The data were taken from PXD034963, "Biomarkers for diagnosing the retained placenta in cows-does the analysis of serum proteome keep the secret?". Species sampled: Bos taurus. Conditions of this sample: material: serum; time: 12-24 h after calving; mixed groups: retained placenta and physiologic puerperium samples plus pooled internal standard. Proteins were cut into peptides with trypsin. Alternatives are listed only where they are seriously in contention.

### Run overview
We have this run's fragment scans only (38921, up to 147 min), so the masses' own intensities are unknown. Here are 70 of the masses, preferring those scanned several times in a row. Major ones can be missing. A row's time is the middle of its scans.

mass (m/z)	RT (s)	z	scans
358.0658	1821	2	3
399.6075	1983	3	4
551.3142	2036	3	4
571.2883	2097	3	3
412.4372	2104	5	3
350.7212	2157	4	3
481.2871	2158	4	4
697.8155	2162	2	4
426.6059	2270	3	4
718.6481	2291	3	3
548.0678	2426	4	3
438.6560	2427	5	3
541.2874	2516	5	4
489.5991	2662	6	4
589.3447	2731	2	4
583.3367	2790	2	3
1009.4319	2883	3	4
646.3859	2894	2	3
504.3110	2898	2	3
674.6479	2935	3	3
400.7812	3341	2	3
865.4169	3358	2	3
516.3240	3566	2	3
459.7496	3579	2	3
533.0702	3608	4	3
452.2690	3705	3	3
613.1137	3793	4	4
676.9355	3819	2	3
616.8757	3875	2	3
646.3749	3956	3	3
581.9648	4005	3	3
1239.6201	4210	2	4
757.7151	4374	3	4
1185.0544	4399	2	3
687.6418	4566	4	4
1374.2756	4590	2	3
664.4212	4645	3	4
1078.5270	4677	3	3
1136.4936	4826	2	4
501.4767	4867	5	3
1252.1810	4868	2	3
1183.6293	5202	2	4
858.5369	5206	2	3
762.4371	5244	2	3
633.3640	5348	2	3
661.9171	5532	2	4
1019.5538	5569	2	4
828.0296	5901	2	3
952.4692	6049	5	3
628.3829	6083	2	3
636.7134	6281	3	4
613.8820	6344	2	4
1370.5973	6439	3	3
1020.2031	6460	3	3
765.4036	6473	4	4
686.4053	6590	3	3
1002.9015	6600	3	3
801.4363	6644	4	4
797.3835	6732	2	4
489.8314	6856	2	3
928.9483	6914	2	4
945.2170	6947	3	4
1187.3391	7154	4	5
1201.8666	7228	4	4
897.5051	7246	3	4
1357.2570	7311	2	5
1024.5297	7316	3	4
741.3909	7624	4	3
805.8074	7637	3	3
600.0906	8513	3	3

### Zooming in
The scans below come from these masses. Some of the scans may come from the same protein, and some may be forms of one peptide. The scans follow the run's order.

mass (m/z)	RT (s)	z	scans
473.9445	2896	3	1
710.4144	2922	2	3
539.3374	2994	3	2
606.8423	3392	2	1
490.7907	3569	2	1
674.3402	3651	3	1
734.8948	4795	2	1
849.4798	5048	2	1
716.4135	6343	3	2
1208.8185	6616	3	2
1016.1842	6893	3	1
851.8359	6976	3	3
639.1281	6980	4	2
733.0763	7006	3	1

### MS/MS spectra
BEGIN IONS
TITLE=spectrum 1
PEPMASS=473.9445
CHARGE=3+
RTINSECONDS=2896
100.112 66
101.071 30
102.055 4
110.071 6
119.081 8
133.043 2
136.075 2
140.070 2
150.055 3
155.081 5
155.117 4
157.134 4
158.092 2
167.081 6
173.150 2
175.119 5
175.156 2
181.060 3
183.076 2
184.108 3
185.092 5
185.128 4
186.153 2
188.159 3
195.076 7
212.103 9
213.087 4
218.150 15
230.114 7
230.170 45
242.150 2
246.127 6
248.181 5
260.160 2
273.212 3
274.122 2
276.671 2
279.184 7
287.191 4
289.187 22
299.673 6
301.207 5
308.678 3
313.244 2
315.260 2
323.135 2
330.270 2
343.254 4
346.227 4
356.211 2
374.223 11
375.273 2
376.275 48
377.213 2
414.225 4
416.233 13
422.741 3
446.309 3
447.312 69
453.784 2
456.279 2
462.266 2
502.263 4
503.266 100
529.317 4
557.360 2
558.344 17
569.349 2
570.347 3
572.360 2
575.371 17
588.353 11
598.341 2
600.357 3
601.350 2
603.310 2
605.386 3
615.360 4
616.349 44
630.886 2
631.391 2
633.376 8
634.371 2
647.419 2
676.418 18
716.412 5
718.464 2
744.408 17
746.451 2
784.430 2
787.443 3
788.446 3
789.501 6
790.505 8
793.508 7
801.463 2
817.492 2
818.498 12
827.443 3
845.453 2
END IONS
Assigned peaks:
ion	m/z
y1	376.275
y2	447.312
y3	575.371
y4	676.418
b1	287.191
b2	374.223
b3	503.266
b4	616.349
b5	744.408
b6	845.453
y3-H2O	557.360
y3-NH3	558.344
y5-NH3	787.443
b2-H2O	356.211
b4-H2O	598.341
b6-H2O	827.443
a2	346.227
a4	588.353
a5	716.412
internal-QT-H2O	212.103
internal-QT	230.114
internal-LQ	242.150
Imm-Q	101.071
Imm-E	102.055
whole tag	230.170
Proposed peptides:
1. [TMT6plex]-GSELQTQAK[TMT6plex]: near certain, 99%
Source protein: Apolipoprotein A-II (APOA2, P81644)

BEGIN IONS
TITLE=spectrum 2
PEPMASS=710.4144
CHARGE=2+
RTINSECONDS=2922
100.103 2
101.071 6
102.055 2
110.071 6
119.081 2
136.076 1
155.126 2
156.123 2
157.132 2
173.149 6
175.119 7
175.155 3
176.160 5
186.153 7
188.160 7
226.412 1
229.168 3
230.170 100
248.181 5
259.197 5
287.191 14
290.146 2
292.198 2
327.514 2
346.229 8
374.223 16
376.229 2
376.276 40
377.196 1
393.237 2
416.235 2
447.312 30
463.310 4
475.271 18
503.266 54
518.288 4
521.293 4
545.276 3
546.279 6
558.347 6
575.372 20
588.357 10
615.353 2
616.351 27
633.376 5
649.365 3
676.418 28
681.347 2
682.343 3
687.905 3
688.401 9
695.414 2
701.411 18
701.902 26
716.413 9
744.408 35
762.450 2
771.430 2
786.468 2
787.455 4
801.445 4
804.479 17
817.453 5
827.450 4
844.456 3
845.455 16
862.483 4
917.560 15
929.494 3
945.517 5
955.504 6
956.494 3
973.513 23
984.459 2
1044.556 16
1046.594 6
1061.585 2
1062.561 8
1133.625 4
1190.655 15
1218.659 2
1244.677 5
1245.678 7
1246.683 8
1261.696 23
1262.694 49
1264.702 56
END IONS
Same neutral mass as scan 1, in a different charge state and at about the same time. The peaks in common include that scan's b3, b4, b5, b6, y1, y2, y3 and y4.
Assigned peaks:
ion	m/z
y1	376.276
y2	447.312
y3	575.372
y4	676.418
y5	804.479
y6	917.560
y7	1046.594
y8	1133.625
b1	287.191
b2	374.223
b3	503.266
b4	616.351
b5	744.408
b6	845.455
b7	973.513
b8	1044.556
y3-NH3	558.347
y5-H2O	786.468
y5-NH3	787.455
b6-H2O	827.450
b7-H2O	955.504
b7-NH3	956.494
a1	259.197
a2	346.229
a3	475.271
a4	588.357
a5	716.413
a7	945.517
p-H2O++	701.411
p-NH3++	701.902
Imm-Q	101.071
Imm-E	102.055
whole tag	230.170
Proposed peptides:
1. [TMT6plex]-GSELQTQAK[TMT6plex]: near certain, 99%
Source protein: Apolipoprotein A-II (APOA2, P81644)

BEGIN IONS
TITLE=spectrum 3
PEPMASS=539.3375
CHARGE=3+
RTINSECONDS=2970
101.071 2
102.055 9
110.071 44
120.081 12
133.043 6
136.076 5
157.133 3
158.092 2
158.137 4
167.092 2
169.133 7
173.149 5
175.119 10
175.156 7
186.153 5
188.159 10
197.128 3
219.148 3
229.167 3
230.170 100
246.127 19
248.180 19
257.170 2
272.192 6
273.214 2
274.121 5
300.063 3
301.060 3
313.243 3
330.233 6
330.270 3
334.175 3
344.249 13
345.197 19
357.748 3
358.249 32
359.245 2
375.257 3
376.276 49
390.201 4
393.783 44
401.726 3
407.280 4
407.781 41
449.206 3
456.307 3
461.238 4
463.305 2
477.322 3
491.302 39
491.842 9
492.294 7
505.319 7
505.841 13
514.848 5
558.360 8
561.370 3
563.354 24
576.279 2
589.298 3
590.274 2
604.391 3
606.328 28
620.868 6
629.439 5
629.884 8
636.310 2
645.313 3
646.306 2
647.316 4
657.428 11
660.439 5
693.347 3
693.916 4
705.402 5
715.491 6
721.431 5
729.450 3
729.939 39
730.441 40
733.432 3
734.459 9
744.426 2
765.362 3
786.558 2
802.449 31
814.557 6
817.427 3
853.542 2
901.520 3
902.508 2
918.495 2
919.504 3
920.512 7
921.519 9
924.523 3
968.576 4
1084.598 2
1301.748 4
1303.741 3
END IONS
Assigned peaks: none
Proposed peptides: unknown

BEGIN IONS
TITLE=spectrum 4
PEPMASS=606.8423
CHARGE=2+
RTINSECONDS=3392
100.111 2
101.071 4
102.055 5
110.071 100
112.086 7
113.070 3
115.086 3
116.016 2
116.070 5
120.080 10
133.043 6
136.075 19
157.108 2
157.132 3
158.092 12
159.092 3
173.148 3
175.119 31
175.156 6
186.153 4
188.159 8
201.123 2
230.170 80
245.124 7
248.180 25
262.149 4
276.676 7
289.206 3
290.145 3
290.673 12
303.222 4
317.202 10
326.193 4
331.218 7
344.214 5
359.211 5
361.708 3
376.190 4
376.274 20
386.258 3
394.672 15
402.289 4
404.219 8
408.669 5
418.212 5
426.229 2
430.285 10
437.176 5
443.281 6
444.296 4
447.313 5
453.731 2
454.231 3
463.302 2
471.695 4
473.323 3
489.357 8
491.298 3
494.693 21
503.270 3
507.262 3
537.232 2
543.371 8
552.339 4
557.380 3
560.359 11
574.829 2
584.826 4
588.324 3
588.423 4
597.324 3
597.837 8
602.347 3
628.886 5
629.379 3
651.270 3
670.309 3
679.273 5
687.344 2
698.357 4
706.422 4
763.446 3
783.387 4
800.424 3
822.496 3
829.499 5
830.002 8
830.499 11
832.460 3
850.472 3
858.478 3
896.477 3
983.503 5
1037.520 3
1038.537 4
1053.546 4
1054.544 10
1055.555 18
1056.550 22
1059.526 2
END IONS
Assigned peaks:
ion	m/z
y1	175.119
y2	262.149
y6	670.309
b1	331.218
b2	444.296
b3	543.371
b4	706.422
b5	763.446
b6	850.472
b8	1038.537
y1-H2O	157.108
y1-NH3	158.092
y2-NH3	245.124
y7-H2O++	376.190
b6-H2O	832.460
a1	303.222
p-H2O++	597.837
Imm-R-NH3	112.086
Imm-Y	136.075
whole tag	230.170
Proposed peptides:
1. [TMT6plex]-TLVYGSTSR: likely, 70%

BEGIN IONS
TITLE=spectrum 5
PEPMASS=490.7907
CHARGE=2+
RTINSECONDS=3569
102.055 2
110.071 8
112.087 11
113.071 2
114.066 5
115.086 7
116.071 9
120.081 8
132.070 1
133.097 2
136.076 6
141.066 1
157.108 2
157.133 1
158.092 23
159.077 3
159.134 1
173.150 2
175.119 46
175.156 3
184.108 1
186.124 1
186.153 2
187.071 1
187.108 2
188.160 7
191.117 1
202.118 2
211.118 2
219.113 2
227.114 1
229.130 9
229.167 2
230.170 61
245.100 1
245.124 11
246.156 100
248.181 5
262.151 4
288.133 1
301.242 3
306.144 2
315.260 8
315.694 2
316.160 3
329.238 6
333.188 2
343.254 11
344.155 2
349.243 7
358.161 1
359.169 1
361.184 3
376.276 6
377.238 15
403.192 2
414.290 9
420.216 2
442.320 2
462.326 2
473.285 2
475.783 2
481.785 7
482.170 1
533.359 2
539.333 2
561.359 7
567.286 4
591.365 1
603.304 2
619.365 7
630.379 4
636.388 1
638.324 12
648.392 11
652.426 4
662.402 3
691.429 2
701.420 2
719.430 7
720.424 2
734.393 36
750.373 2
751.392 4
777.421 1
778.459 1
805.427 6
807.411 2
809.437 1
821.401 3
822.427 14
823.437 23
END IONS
Assigned peaks:
ion	m/z
y1	175.119
y2	262.151
y3	333.188
y4	420.216
y5	567.286
y6	638.324
b1	343.254
b2	414.290
b3	561.359
b4	648.392
b5	719.430
y1-H2O	157.108
y1-NH3	158.092
y2-NH3	245.124
y3-NH3	316.160
y4-NH3	403.192
b4-H2O	630.379
b5-H2O	701.420
a1	315.260
a3	533.359
a5	691.429
p-H2O++	481.785
internal-AFS-H2O	288.133
internal-AFS	306.144
Imm-R-NH3	112.087
Imm-F	120.081
whole tag	230.170
Proposed peptides:
1. [TMT6plex]-IAFSASR: near certain, 99%
Source protein: Complement C1q subcomponent subunit B (C1QB, Q2KIV9)

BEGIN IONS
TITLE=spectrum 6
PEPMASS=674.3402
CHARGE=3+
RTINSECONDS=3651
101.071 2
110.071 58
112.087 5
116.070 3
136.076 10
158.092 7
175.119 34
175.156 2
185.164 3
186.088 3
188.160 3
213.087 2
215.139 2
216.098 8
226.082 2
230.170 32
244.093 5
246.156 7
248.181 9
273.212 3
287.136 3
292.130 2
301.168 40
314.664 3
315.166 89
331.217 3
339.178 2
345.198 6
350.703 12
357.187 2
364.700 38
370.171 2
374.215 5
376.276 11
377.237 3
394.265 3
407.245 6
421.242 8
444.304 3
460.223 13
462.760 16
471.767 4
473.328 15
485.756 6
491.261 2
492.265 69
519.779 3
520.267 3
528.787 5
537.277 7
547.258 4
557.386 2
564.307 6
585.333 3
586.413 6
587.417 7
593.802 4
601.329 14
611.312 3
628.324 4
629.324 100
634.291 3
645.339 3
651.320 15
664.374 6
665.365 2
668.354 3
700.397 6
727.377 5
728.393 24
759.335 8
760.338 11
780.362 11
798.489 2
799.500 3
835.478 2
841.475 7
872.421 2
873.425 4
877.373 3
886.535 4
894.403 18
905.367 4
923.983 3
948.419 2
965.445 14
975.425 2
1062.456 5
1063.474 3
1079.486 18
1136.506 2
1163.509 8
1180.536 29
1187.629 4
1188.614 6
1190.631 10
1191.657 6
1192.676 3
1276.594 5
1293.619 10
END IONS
Assigned peaks:
ion	m/z
y1	175.119
y2	246.156
y3	374.215
y4	537.277
y5	651.320
y6	780.362
y7	894.403
y8	965.445
y9	1079.486
y10	1180.536
y11	1293.619
b1	377.237
b2	492.265
b3	629.324
b3++	315.166
b4	728.393
b4++	364.700
b5	841.475
b5++	421.242
b6++	471.767
b7++	528.787
b8++	564.307
y1-NH3	158.092
y3-NH3	357.187
y5-NH3	634.291
y7-NH3	877.373
y8-NH3	948.419
y9-NH3	1062.456
y10-NH3	1163.509
y11-NH3	1276.594
b3-H2O	611.312
b6-H2O++	462.760
b7-H2O++	519.779
a3	601.329
a4	700.397
internal-NA	186.088
internal-IT	215.139
internal-TN	216.098
internal-NE-H2O	226.082
internal-NE	244.093
internal-TNA	287.136
internal-YQ	292.130
Imm-Q	101.071
Imm-H	110.071
Imm-R-NH3	112.087
Imm-Y	136.076
whole tag	230.170
Proposed peptides:
1. [TMT6plex]-FDHVITNANENYQAR: near certain, 99%
Source protein: Complement C1q subcomponent subunit B (C1QB, Q2KIV9)
Probable second peptide in the scan: [TMT6plex]-DDSPDLPK[TMT6plex], 2+, precursor 672.87. Ions: y1 376.276, b2 460.223, y2 473.328, b3 547.258, y3 586.413, b5 759.335, y5 798.489, b6 872.421

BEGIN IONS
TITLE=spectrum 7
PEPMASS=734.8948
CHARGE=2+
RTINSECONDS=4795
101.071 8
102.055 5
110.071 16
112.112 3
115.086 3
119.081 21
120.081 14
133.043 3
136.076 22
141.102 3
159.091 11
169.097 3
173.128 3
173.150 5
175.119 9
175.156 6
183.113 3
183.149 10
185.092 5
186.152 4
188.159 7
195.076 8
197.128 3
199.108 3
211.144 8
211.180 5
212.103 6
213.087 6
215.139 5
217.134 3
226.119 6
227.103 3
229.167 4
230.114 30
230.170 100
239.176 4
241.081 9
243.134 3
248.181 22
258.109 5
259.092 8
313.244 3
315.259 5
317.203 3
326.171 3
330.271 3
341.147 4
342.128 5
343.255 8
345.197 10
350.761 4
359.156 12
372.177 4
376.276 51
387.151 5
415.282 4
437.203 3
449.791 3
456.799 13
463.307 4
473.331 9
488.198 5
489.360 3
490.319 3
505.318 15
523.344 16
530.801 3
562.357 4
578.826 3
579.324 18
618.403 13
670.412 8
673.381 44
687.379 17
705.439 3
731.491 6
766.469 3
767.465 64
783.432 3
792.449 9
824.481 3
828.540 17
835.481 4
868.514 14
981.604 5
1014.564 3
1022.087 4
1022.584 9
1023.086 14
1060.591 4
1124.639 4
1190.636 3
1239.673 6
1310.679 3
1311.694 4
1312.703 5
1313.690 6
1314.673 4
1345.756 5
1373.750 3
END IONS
Assigned peaks:
ion	m/z
y1	376.276
y2	523.344
y3	670.412
y4	767.465
y5	868.514
y6	981.604
y8	1239.673
b2	230.114
b3	359.156
b4	488.198
b2-H2O	212.103
b2-NH3	213.087
b3-H2O	341.147
b3-NH3	342.128
internal-EEL	372.177
internal-QEE	387.151
Imm-Q	101.071
Imm-E	102.055
Imm-F	120.081
whole tag	230.170
Proposed peptides:
1. TQEELTPFFK[TMT6plex]: near certain, 99%
Source protein: Apolipoprotein A-II (APOA2, P81644)

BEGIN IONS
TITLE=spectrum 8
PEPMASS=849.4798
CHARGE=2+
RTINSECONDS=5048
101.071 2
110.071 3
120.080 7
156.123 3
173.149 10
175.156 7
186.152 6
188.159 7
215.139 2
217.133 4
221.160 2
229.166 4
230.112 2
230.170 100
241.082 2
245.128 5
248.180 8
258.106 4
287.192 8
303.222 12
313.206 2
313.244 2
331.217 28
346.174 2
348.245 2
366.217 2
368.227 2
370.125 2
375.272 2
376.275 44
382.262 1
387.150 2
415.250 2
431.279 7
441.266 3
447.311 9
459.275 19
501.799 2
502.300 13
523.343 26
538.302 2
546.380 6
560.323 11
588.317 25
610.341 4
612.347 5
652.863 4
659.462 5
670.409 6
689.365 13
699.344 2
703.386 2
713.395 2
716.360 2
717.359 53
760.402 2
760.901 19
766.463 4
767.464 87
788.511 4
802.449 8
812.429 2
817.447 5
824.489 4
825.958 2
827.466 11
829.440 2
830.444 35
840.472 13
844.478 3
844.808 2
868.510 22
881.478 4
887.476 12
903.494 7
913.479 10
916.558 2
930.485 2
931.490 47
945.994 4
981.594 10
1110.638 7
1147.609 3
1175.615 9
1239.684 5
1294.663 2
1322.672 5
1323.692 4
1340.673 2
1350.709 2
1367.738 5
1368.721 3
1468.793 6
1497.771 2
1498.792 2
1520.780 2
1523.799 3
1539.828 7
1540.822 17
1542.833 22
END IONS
Against scan 7, this peptide measures about 229.17 Da heavier. The peaks in common include scan 7's y1, y2, y3, y4, y5, y6 and y8. Shifted by that mass: that scan's b2 to 459.275, b3 to 588.317, b4 to 717.359.
Assigned peaks:
ion	m/z
y1	376.275
y2	523.343
y3	670.409
y4	767.464
y5	868.510
y6	981.594
y7	1110.638
y8	1239.684
y9	1367.738
b1	331.217
b2	459.275
b3	588.317
b4	717.359
b5	830.444
b6	931.490
b8	1175.615
b9	1322.672
y9-NH3	1350.709
b2-H2O	441.266
b4-H2O	699.344
b5-H2O	812.429
b6-H2O	913.479
a1	303.222
a2	431.279
a3	560.323
a4	689.365
a5	802.449
a6	903.494
p-H2O++	840.472
internal-LT	215.139
internal-PF-CO	217.133
internal-QE-CO	230.112
internal-PF	245.128
internal-QE	258.106
internal-TPF	346.174
internal-QEE	387.150
Imm-Q	101.071
Imm-F	120.080
whole tag	230.170
Proposed peptides:
1. [TMT6plex]-TQEELTPFFK[TMT6plex]: near certain, 99%
Source protein: Apolipoprotein A-II (APOA2, P81644)

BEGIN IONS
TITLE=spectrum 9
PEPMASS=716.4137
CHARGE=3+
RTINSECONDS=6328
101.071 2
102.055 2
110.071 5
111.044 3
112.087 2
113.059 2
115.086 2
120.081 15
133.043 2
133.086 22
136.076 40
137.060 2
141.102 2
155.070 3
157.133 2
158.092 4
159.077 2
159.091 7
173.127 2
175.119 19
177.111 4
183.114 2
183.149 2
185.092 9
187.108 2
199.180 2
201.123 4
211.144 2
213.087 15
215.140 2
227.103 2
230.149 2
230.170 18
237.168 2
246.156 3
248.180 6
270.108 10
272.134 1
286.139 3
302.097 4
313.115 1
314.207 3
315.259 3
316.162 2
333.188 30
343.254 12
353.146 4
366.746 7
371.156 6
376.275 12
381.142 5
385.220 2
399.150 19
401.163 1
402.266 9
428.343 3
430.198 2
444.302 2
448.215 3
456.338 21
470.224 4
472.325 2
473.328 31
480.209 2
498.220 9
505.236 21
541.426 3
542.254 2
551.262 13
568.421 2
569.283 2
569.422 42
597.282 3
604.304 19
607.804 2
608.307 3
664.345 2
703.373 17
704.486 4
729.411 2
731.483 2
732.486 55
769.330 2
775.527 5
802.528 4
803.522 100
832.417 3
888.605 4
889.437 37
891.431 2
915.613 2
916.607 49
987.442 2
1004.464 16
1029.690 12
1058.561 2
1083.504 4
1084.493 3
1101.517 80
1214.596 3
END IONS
Assigned peaks: none
Proposed peptides: none found

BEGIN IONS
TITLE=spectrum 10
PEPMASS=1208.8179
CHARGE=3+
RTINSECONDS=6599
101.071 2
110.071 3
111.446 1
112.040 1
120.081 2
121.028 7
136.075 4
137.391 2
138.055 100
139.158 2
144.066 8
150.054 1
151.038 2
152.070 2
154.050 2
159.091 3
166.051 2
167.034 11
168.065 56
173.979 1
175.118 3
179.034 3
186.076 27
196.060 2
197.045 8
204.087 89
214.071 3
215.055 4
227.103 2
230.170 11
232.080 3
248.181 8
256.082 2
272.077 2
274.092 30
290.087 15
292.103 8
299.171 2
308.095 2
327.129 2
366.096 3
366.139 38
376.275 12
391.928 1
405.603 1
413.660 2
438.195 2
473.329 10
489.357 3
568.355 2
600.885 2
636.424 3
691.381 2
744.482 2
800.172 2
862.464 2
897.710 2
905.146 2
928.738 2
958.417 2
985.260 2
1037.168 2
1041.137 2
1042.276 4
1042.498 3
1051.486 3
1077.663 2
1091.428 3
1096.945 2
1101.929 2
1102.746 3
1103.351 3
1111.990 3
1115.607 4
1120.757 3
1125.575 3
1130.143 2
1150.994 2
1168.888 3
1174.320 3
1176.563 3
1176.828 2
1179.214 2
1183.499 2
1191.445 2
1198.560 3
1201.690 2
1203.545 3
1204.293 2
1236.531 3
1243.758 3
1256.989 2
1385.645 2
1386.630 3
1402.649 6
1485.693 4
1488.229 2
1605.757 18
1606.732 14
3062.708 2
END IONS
Assigned peaks: none
Proposed peptides: no peptide assigned

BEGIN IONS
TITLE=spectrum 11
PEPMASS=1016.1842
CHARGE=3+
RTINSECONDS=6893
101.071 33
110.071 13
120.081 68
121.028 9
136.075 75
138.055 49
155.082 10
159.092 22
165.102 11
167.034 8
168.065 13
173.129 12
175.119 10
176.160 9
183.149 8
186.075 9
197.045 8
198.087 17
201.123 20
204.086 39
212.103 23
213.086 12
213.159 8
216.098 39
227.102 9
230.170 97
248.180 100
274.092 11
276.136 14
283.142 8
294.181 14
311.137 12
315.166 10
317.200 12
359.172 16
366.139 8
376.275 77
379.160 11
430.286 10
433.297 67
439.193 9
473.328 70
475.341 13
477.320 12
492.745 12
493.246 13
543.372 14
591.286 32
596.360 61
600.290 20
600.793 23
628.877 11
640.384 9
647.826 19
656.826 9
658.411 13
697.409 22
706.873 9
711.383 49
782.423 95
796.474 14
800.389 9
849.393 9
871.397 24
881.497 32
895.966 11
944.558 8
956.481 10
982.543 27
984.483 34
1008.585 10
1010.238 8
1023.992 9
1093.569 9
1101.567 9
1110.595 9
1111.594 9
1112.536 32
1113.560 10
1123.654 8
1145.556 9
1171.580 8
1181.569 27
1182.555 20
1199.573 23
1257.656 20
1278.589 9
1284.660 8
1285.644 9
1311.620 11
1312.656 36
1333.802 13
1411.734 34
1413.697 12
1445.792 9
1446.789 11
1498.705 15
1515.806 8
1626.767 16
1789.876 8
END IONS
Assigned peaks:
ion	m/z
y1	376.275
y2	433.297
y3	596.360
y4	711.383
y5	782.423
y6	881.497
y7	982.543
y8	1110.595
y9	1257.656
b6	871.397
b7	984.483
b8	1112.536
b9	1199.573
b10	1312.656
b11	1411.734
b14	1789.876
y8-NH3	1093.569
b9-H2O	1181.569
b9-NH3	1182.555
a7	956.481
a9	1171.580
a10	1284.660
internal-VSQ	315.166
internal-SQY	379.160
Imm-Q	101.071
Imm-F	120.081
Imm-Y	136.075
whole tag	230.170
y8 iso1	1111.594
Proposed peptides:
1. [TMT6plex]-QAEESN[Ammonia-loss]LQSLVSQYFQTVADYGK[TMT6plex]: toss-up, 50%
2. [TMT6plex]-Q[Ammonia-loss]AEESNLQSLVSQYFQTVADYGK[TMT6plex]: long shot, 15%
Source protein: Apolipoprotein A-II (APOA2, P81644), if the peptide is right

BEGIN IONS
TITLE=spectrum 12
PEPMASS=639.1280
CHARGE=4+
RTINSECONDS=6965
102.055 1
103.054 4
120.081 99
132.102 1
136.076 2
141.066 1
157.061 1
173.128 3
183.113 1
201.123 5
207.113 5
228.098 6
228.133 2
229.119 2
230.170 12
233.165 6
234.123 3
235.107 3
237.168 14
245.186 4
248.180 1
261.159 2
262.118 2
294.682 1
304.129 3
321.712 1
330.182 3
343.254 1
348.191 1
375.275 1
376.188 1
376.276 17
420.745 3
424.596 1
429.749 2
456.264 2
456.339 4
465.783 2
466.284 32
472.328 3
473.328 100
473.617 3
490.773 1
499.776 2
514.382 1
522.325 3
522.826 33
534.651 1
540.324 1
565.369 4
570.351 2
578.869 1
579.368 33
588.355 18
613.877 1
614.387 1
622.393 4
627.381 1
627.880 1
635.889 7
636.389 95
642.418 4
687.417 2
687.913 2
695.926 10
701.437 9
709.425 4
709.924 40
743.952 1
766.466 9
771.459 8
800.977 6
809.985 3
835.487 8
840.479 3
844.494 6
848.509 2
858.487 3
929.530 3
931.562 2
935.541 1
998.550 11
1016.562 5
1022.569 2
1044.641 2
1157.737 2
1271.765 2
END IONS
Assigned peaks:
ion	m/z
y1	376.276
y2	473.328
y2++	237.168
y3	588.355
y3++	294.682
y4	701.437
y5	848.509
y6	935.541
y7	1022.569
b5	931.562
b5++	466.284
b6	1044.641
b6++	522.826
b7	1157.737
b7++	579.368
b8	1271.765
b8++	636.389
b9++	709.924
b10++	766.466
b11++	809.985
y3-H2O	570.351
b8-H2O++	627.381
b8-NH3++	627.880
b11-H2O++	800.977
b12-H2O++	844.494
internal-LS-CO	173.128
internal-LS-H2O	183.113
internal-LS	201.123
internal-SF-CO	207.113
internal-LN	228.133
internal-DL	229.119
internal-FL-CO	233.165
internal-NF-CO	234.123
internal-SF	235.107
internal-FL	261.159
internal-NF	262.118
internal-FLS-H2O	330.182
internal-FLS	348.191
internal-FID	376.188
Imm-F	120.081
whole tag	230.170
Proposed peptides:
1. [TMT6plex]-K[TMT6plex]AGTDLLNFLSSFIDPK[TMT6plex]: near certain, 99%
Source protein: Apolipoprotein A-II (APOA2, P81644)

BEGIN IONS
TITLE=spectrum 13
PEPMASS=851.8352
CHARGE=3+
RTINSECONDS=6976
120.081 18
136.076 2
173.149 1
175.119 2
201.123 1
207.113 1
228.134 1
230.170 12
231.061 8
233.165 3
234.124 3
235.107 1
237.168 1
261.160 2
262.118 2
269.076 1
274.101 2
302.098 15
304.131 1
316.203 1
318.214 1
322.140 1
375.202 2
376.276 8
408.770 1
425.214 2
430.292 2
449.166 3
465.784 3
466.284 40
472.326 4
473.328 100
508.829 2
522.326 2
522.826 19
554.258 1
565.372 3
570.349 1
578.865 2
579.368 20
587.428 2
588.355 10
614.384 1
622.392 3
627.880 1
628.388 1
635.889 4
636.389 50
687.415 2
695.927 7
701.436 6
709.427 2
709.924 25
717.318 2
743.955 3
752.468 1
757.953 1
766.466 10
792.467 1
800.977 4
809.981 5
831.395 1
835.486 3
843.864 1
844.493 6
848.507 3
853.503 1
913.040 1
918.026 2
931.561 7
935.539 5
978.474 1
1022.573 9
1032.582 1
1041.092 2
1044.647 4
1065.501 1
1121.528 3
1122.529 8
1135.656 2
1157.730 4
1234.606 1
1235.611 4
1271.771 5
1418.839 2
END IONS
The same neutral mass as scan 12, in a different charge state and at about the same time. The peaks in common include scan 12's y1, y2, y2++, y3, y4, y5, y6 and y7.
Assigned peaks:
ion	m/z
y1	376.276
y2	473.328
y2++	237.168
y3	588.355
y4	701.436
y5	848.507
y6	935.539
y7	1022.573
y8	1135.656
b1	587.428
b4++	408.770
b5	931.561
b5++	466.284
b6	1044.647
b6++	522.826
b7	1157.730
b7++	579.368
b8	1271.771
b8++	636.389
b9	1418.839
b9++	709.924
b10++	766.466
b11++	809.981
b12++	853.503
b15++	1041.092
y3-H2O	570.349
b8-NH3++	627.880
b10-NH3++	757.953
b11-H2O++	800.977
b12-H2O++	844.493
b13-H2O++	918.026
b15-NH3++	1032.582
internal-LS	201.123
internal-SF-CO	207.113
internal-LN	228.134
internal-FL-CO	233.165
internal-NF-CO	234.124
internal-SF	235.107
internal-FL	261.160
internal-NF	262.118
internal-GTD	274.101
internal-SSF-H2O	304.131
internal-SSF	322.140
internal-LNF	375.202
Imm-F	120.081
whole tag	230.170
Proposed peptides:
1. [TMT6plex]-K[TMT6plex]AGTDLLNFLSSFIDPK[TMT6plex]: near certain, 99%
Source protein: Apolipoprotein A-II (APOA2, P81644)

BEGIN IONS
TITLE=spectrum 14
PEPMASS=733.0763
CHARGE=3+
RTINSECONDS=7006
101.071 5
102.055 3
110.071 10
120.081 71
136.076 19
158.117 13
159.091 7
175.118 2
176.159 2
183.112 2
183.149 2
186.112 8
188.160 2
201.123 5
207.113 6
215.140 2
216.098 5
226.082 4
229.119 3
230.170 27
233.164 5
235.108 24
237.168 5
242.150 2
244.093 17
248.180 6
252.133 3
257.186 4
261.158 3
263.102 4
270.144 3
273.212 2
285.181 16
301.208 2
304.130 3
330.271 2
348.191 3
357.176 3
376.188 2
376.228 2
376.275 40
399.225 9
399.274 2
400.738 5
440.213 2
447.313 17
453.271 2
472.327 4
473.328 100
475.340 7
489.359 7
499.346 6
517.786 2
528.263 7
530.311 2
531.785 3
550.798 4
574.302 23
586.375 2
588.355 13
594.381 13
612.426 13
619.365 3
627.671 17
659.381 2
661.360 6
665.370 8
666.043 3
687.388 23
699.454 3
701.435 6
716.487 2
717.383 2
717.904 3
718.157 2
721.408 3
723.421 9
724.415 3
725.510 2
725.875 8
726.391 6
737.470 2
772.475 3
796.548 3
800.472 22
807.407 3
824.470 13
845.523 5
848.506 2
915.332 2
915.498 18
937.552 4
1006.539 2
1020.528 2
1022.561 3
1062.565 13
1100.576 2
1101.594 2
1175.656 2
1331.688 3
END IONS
Compared with scan 12, this peptide measures about 356.28 Da lighter. Recurring here: scan 12's y1, y2, y2++, y3, y4 and y5. Shifted by that mass: scan 12's b8 to 915.498 (b7 here).
Assigned peaks:
ion	m/z
y1	376.275
y2	473.328
y2++	237.168
y3	588.355
y4	701.435
y5	848.506
b1	301.208
b4	574.302
b5	687.388
b6	800.472
b7	915.498
b8	1062.565
b9	1175.656
a1	273.212
a6	772.475
internal-LS-H2O	183.112
internal-LS	201.123
internal-SF-CO	207.113
internal-DL	229.119
internal-FL-CO	233.164
internal-SF	235.108
internal-FL	261.158
internal-N[Deamidated]F	263.102
internal-FLS	348.191
internal-LN[Deamidated]F	376.188
Imm-F	120.081
whole tag	230.170
Proposed peptides:
1. [TMT6plex]-AGTDLLN[Deamidated]FLSSFIDPK[TMT6plex]: near certain, 99%
Source protein: Apolipoprotein A-II (APOA2, P81644)

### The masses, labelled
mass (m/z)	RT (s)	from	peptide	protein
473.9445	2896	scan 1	[TMT6plex]-GSELQTQAK[TMT6plex]	APOA2
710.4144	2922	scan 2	[TMT6plex]-GSELQTQAK[TMT6plex]	APOA2
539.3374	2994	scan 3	unknown	-
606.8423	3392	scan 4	[TMT6plex]-TLVYGSTSR (uncertain)	-
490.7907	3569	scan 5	[TMT6plex]-IAFSASR	C1QB
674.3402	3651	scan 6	[TMT6plex]-FDHVITNANENYQAR	C1QB
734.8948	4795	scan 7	TQEELTPFFK[TMT6plex]	APOA2
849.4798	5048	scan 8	[TMT6plex]-TQEELTPFFK[TMT6plex]	APOA2
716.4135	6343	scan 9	unknown	-
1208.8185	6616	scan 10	unknown	-
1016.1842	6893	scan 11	[TMT6plex]-QAEESN[Ammonia-loss]LQSLVSQYFQTVADYGK[TMT6plex] (uncertain)	APOA2, if the peptide is right
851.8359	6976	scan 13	[TMT6plex]-K[TMT6plex]AGTDLLNFLSSFIDPK[TMT6plex]	APOA2
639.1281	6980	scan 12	[TMT6plex]-K[TMT6plex]AGTDLLNFLSSFIDPK[TMT6plex]	APOA2
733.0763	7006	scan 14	[TMT6plex]-AGTDLLN[Deamidated]FLSSFIDPK[TMT6plex]	APOA2

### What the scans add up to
- Scans 1, 2, 7, 8, 12, 13 and 14: 4 peptides of Apolipoprotein A-II (APOA2, P81644). These scans cover residues 54-62 and 68-94 of its 100 residues. Scan 11 may belong here too.
- Scans 5 and 6: 2 peptides of Complement C1q subcomponent subunit B (C1QB, Q2KIV9). These scans cover residues 116-122 and 136-150 of its 247 residues.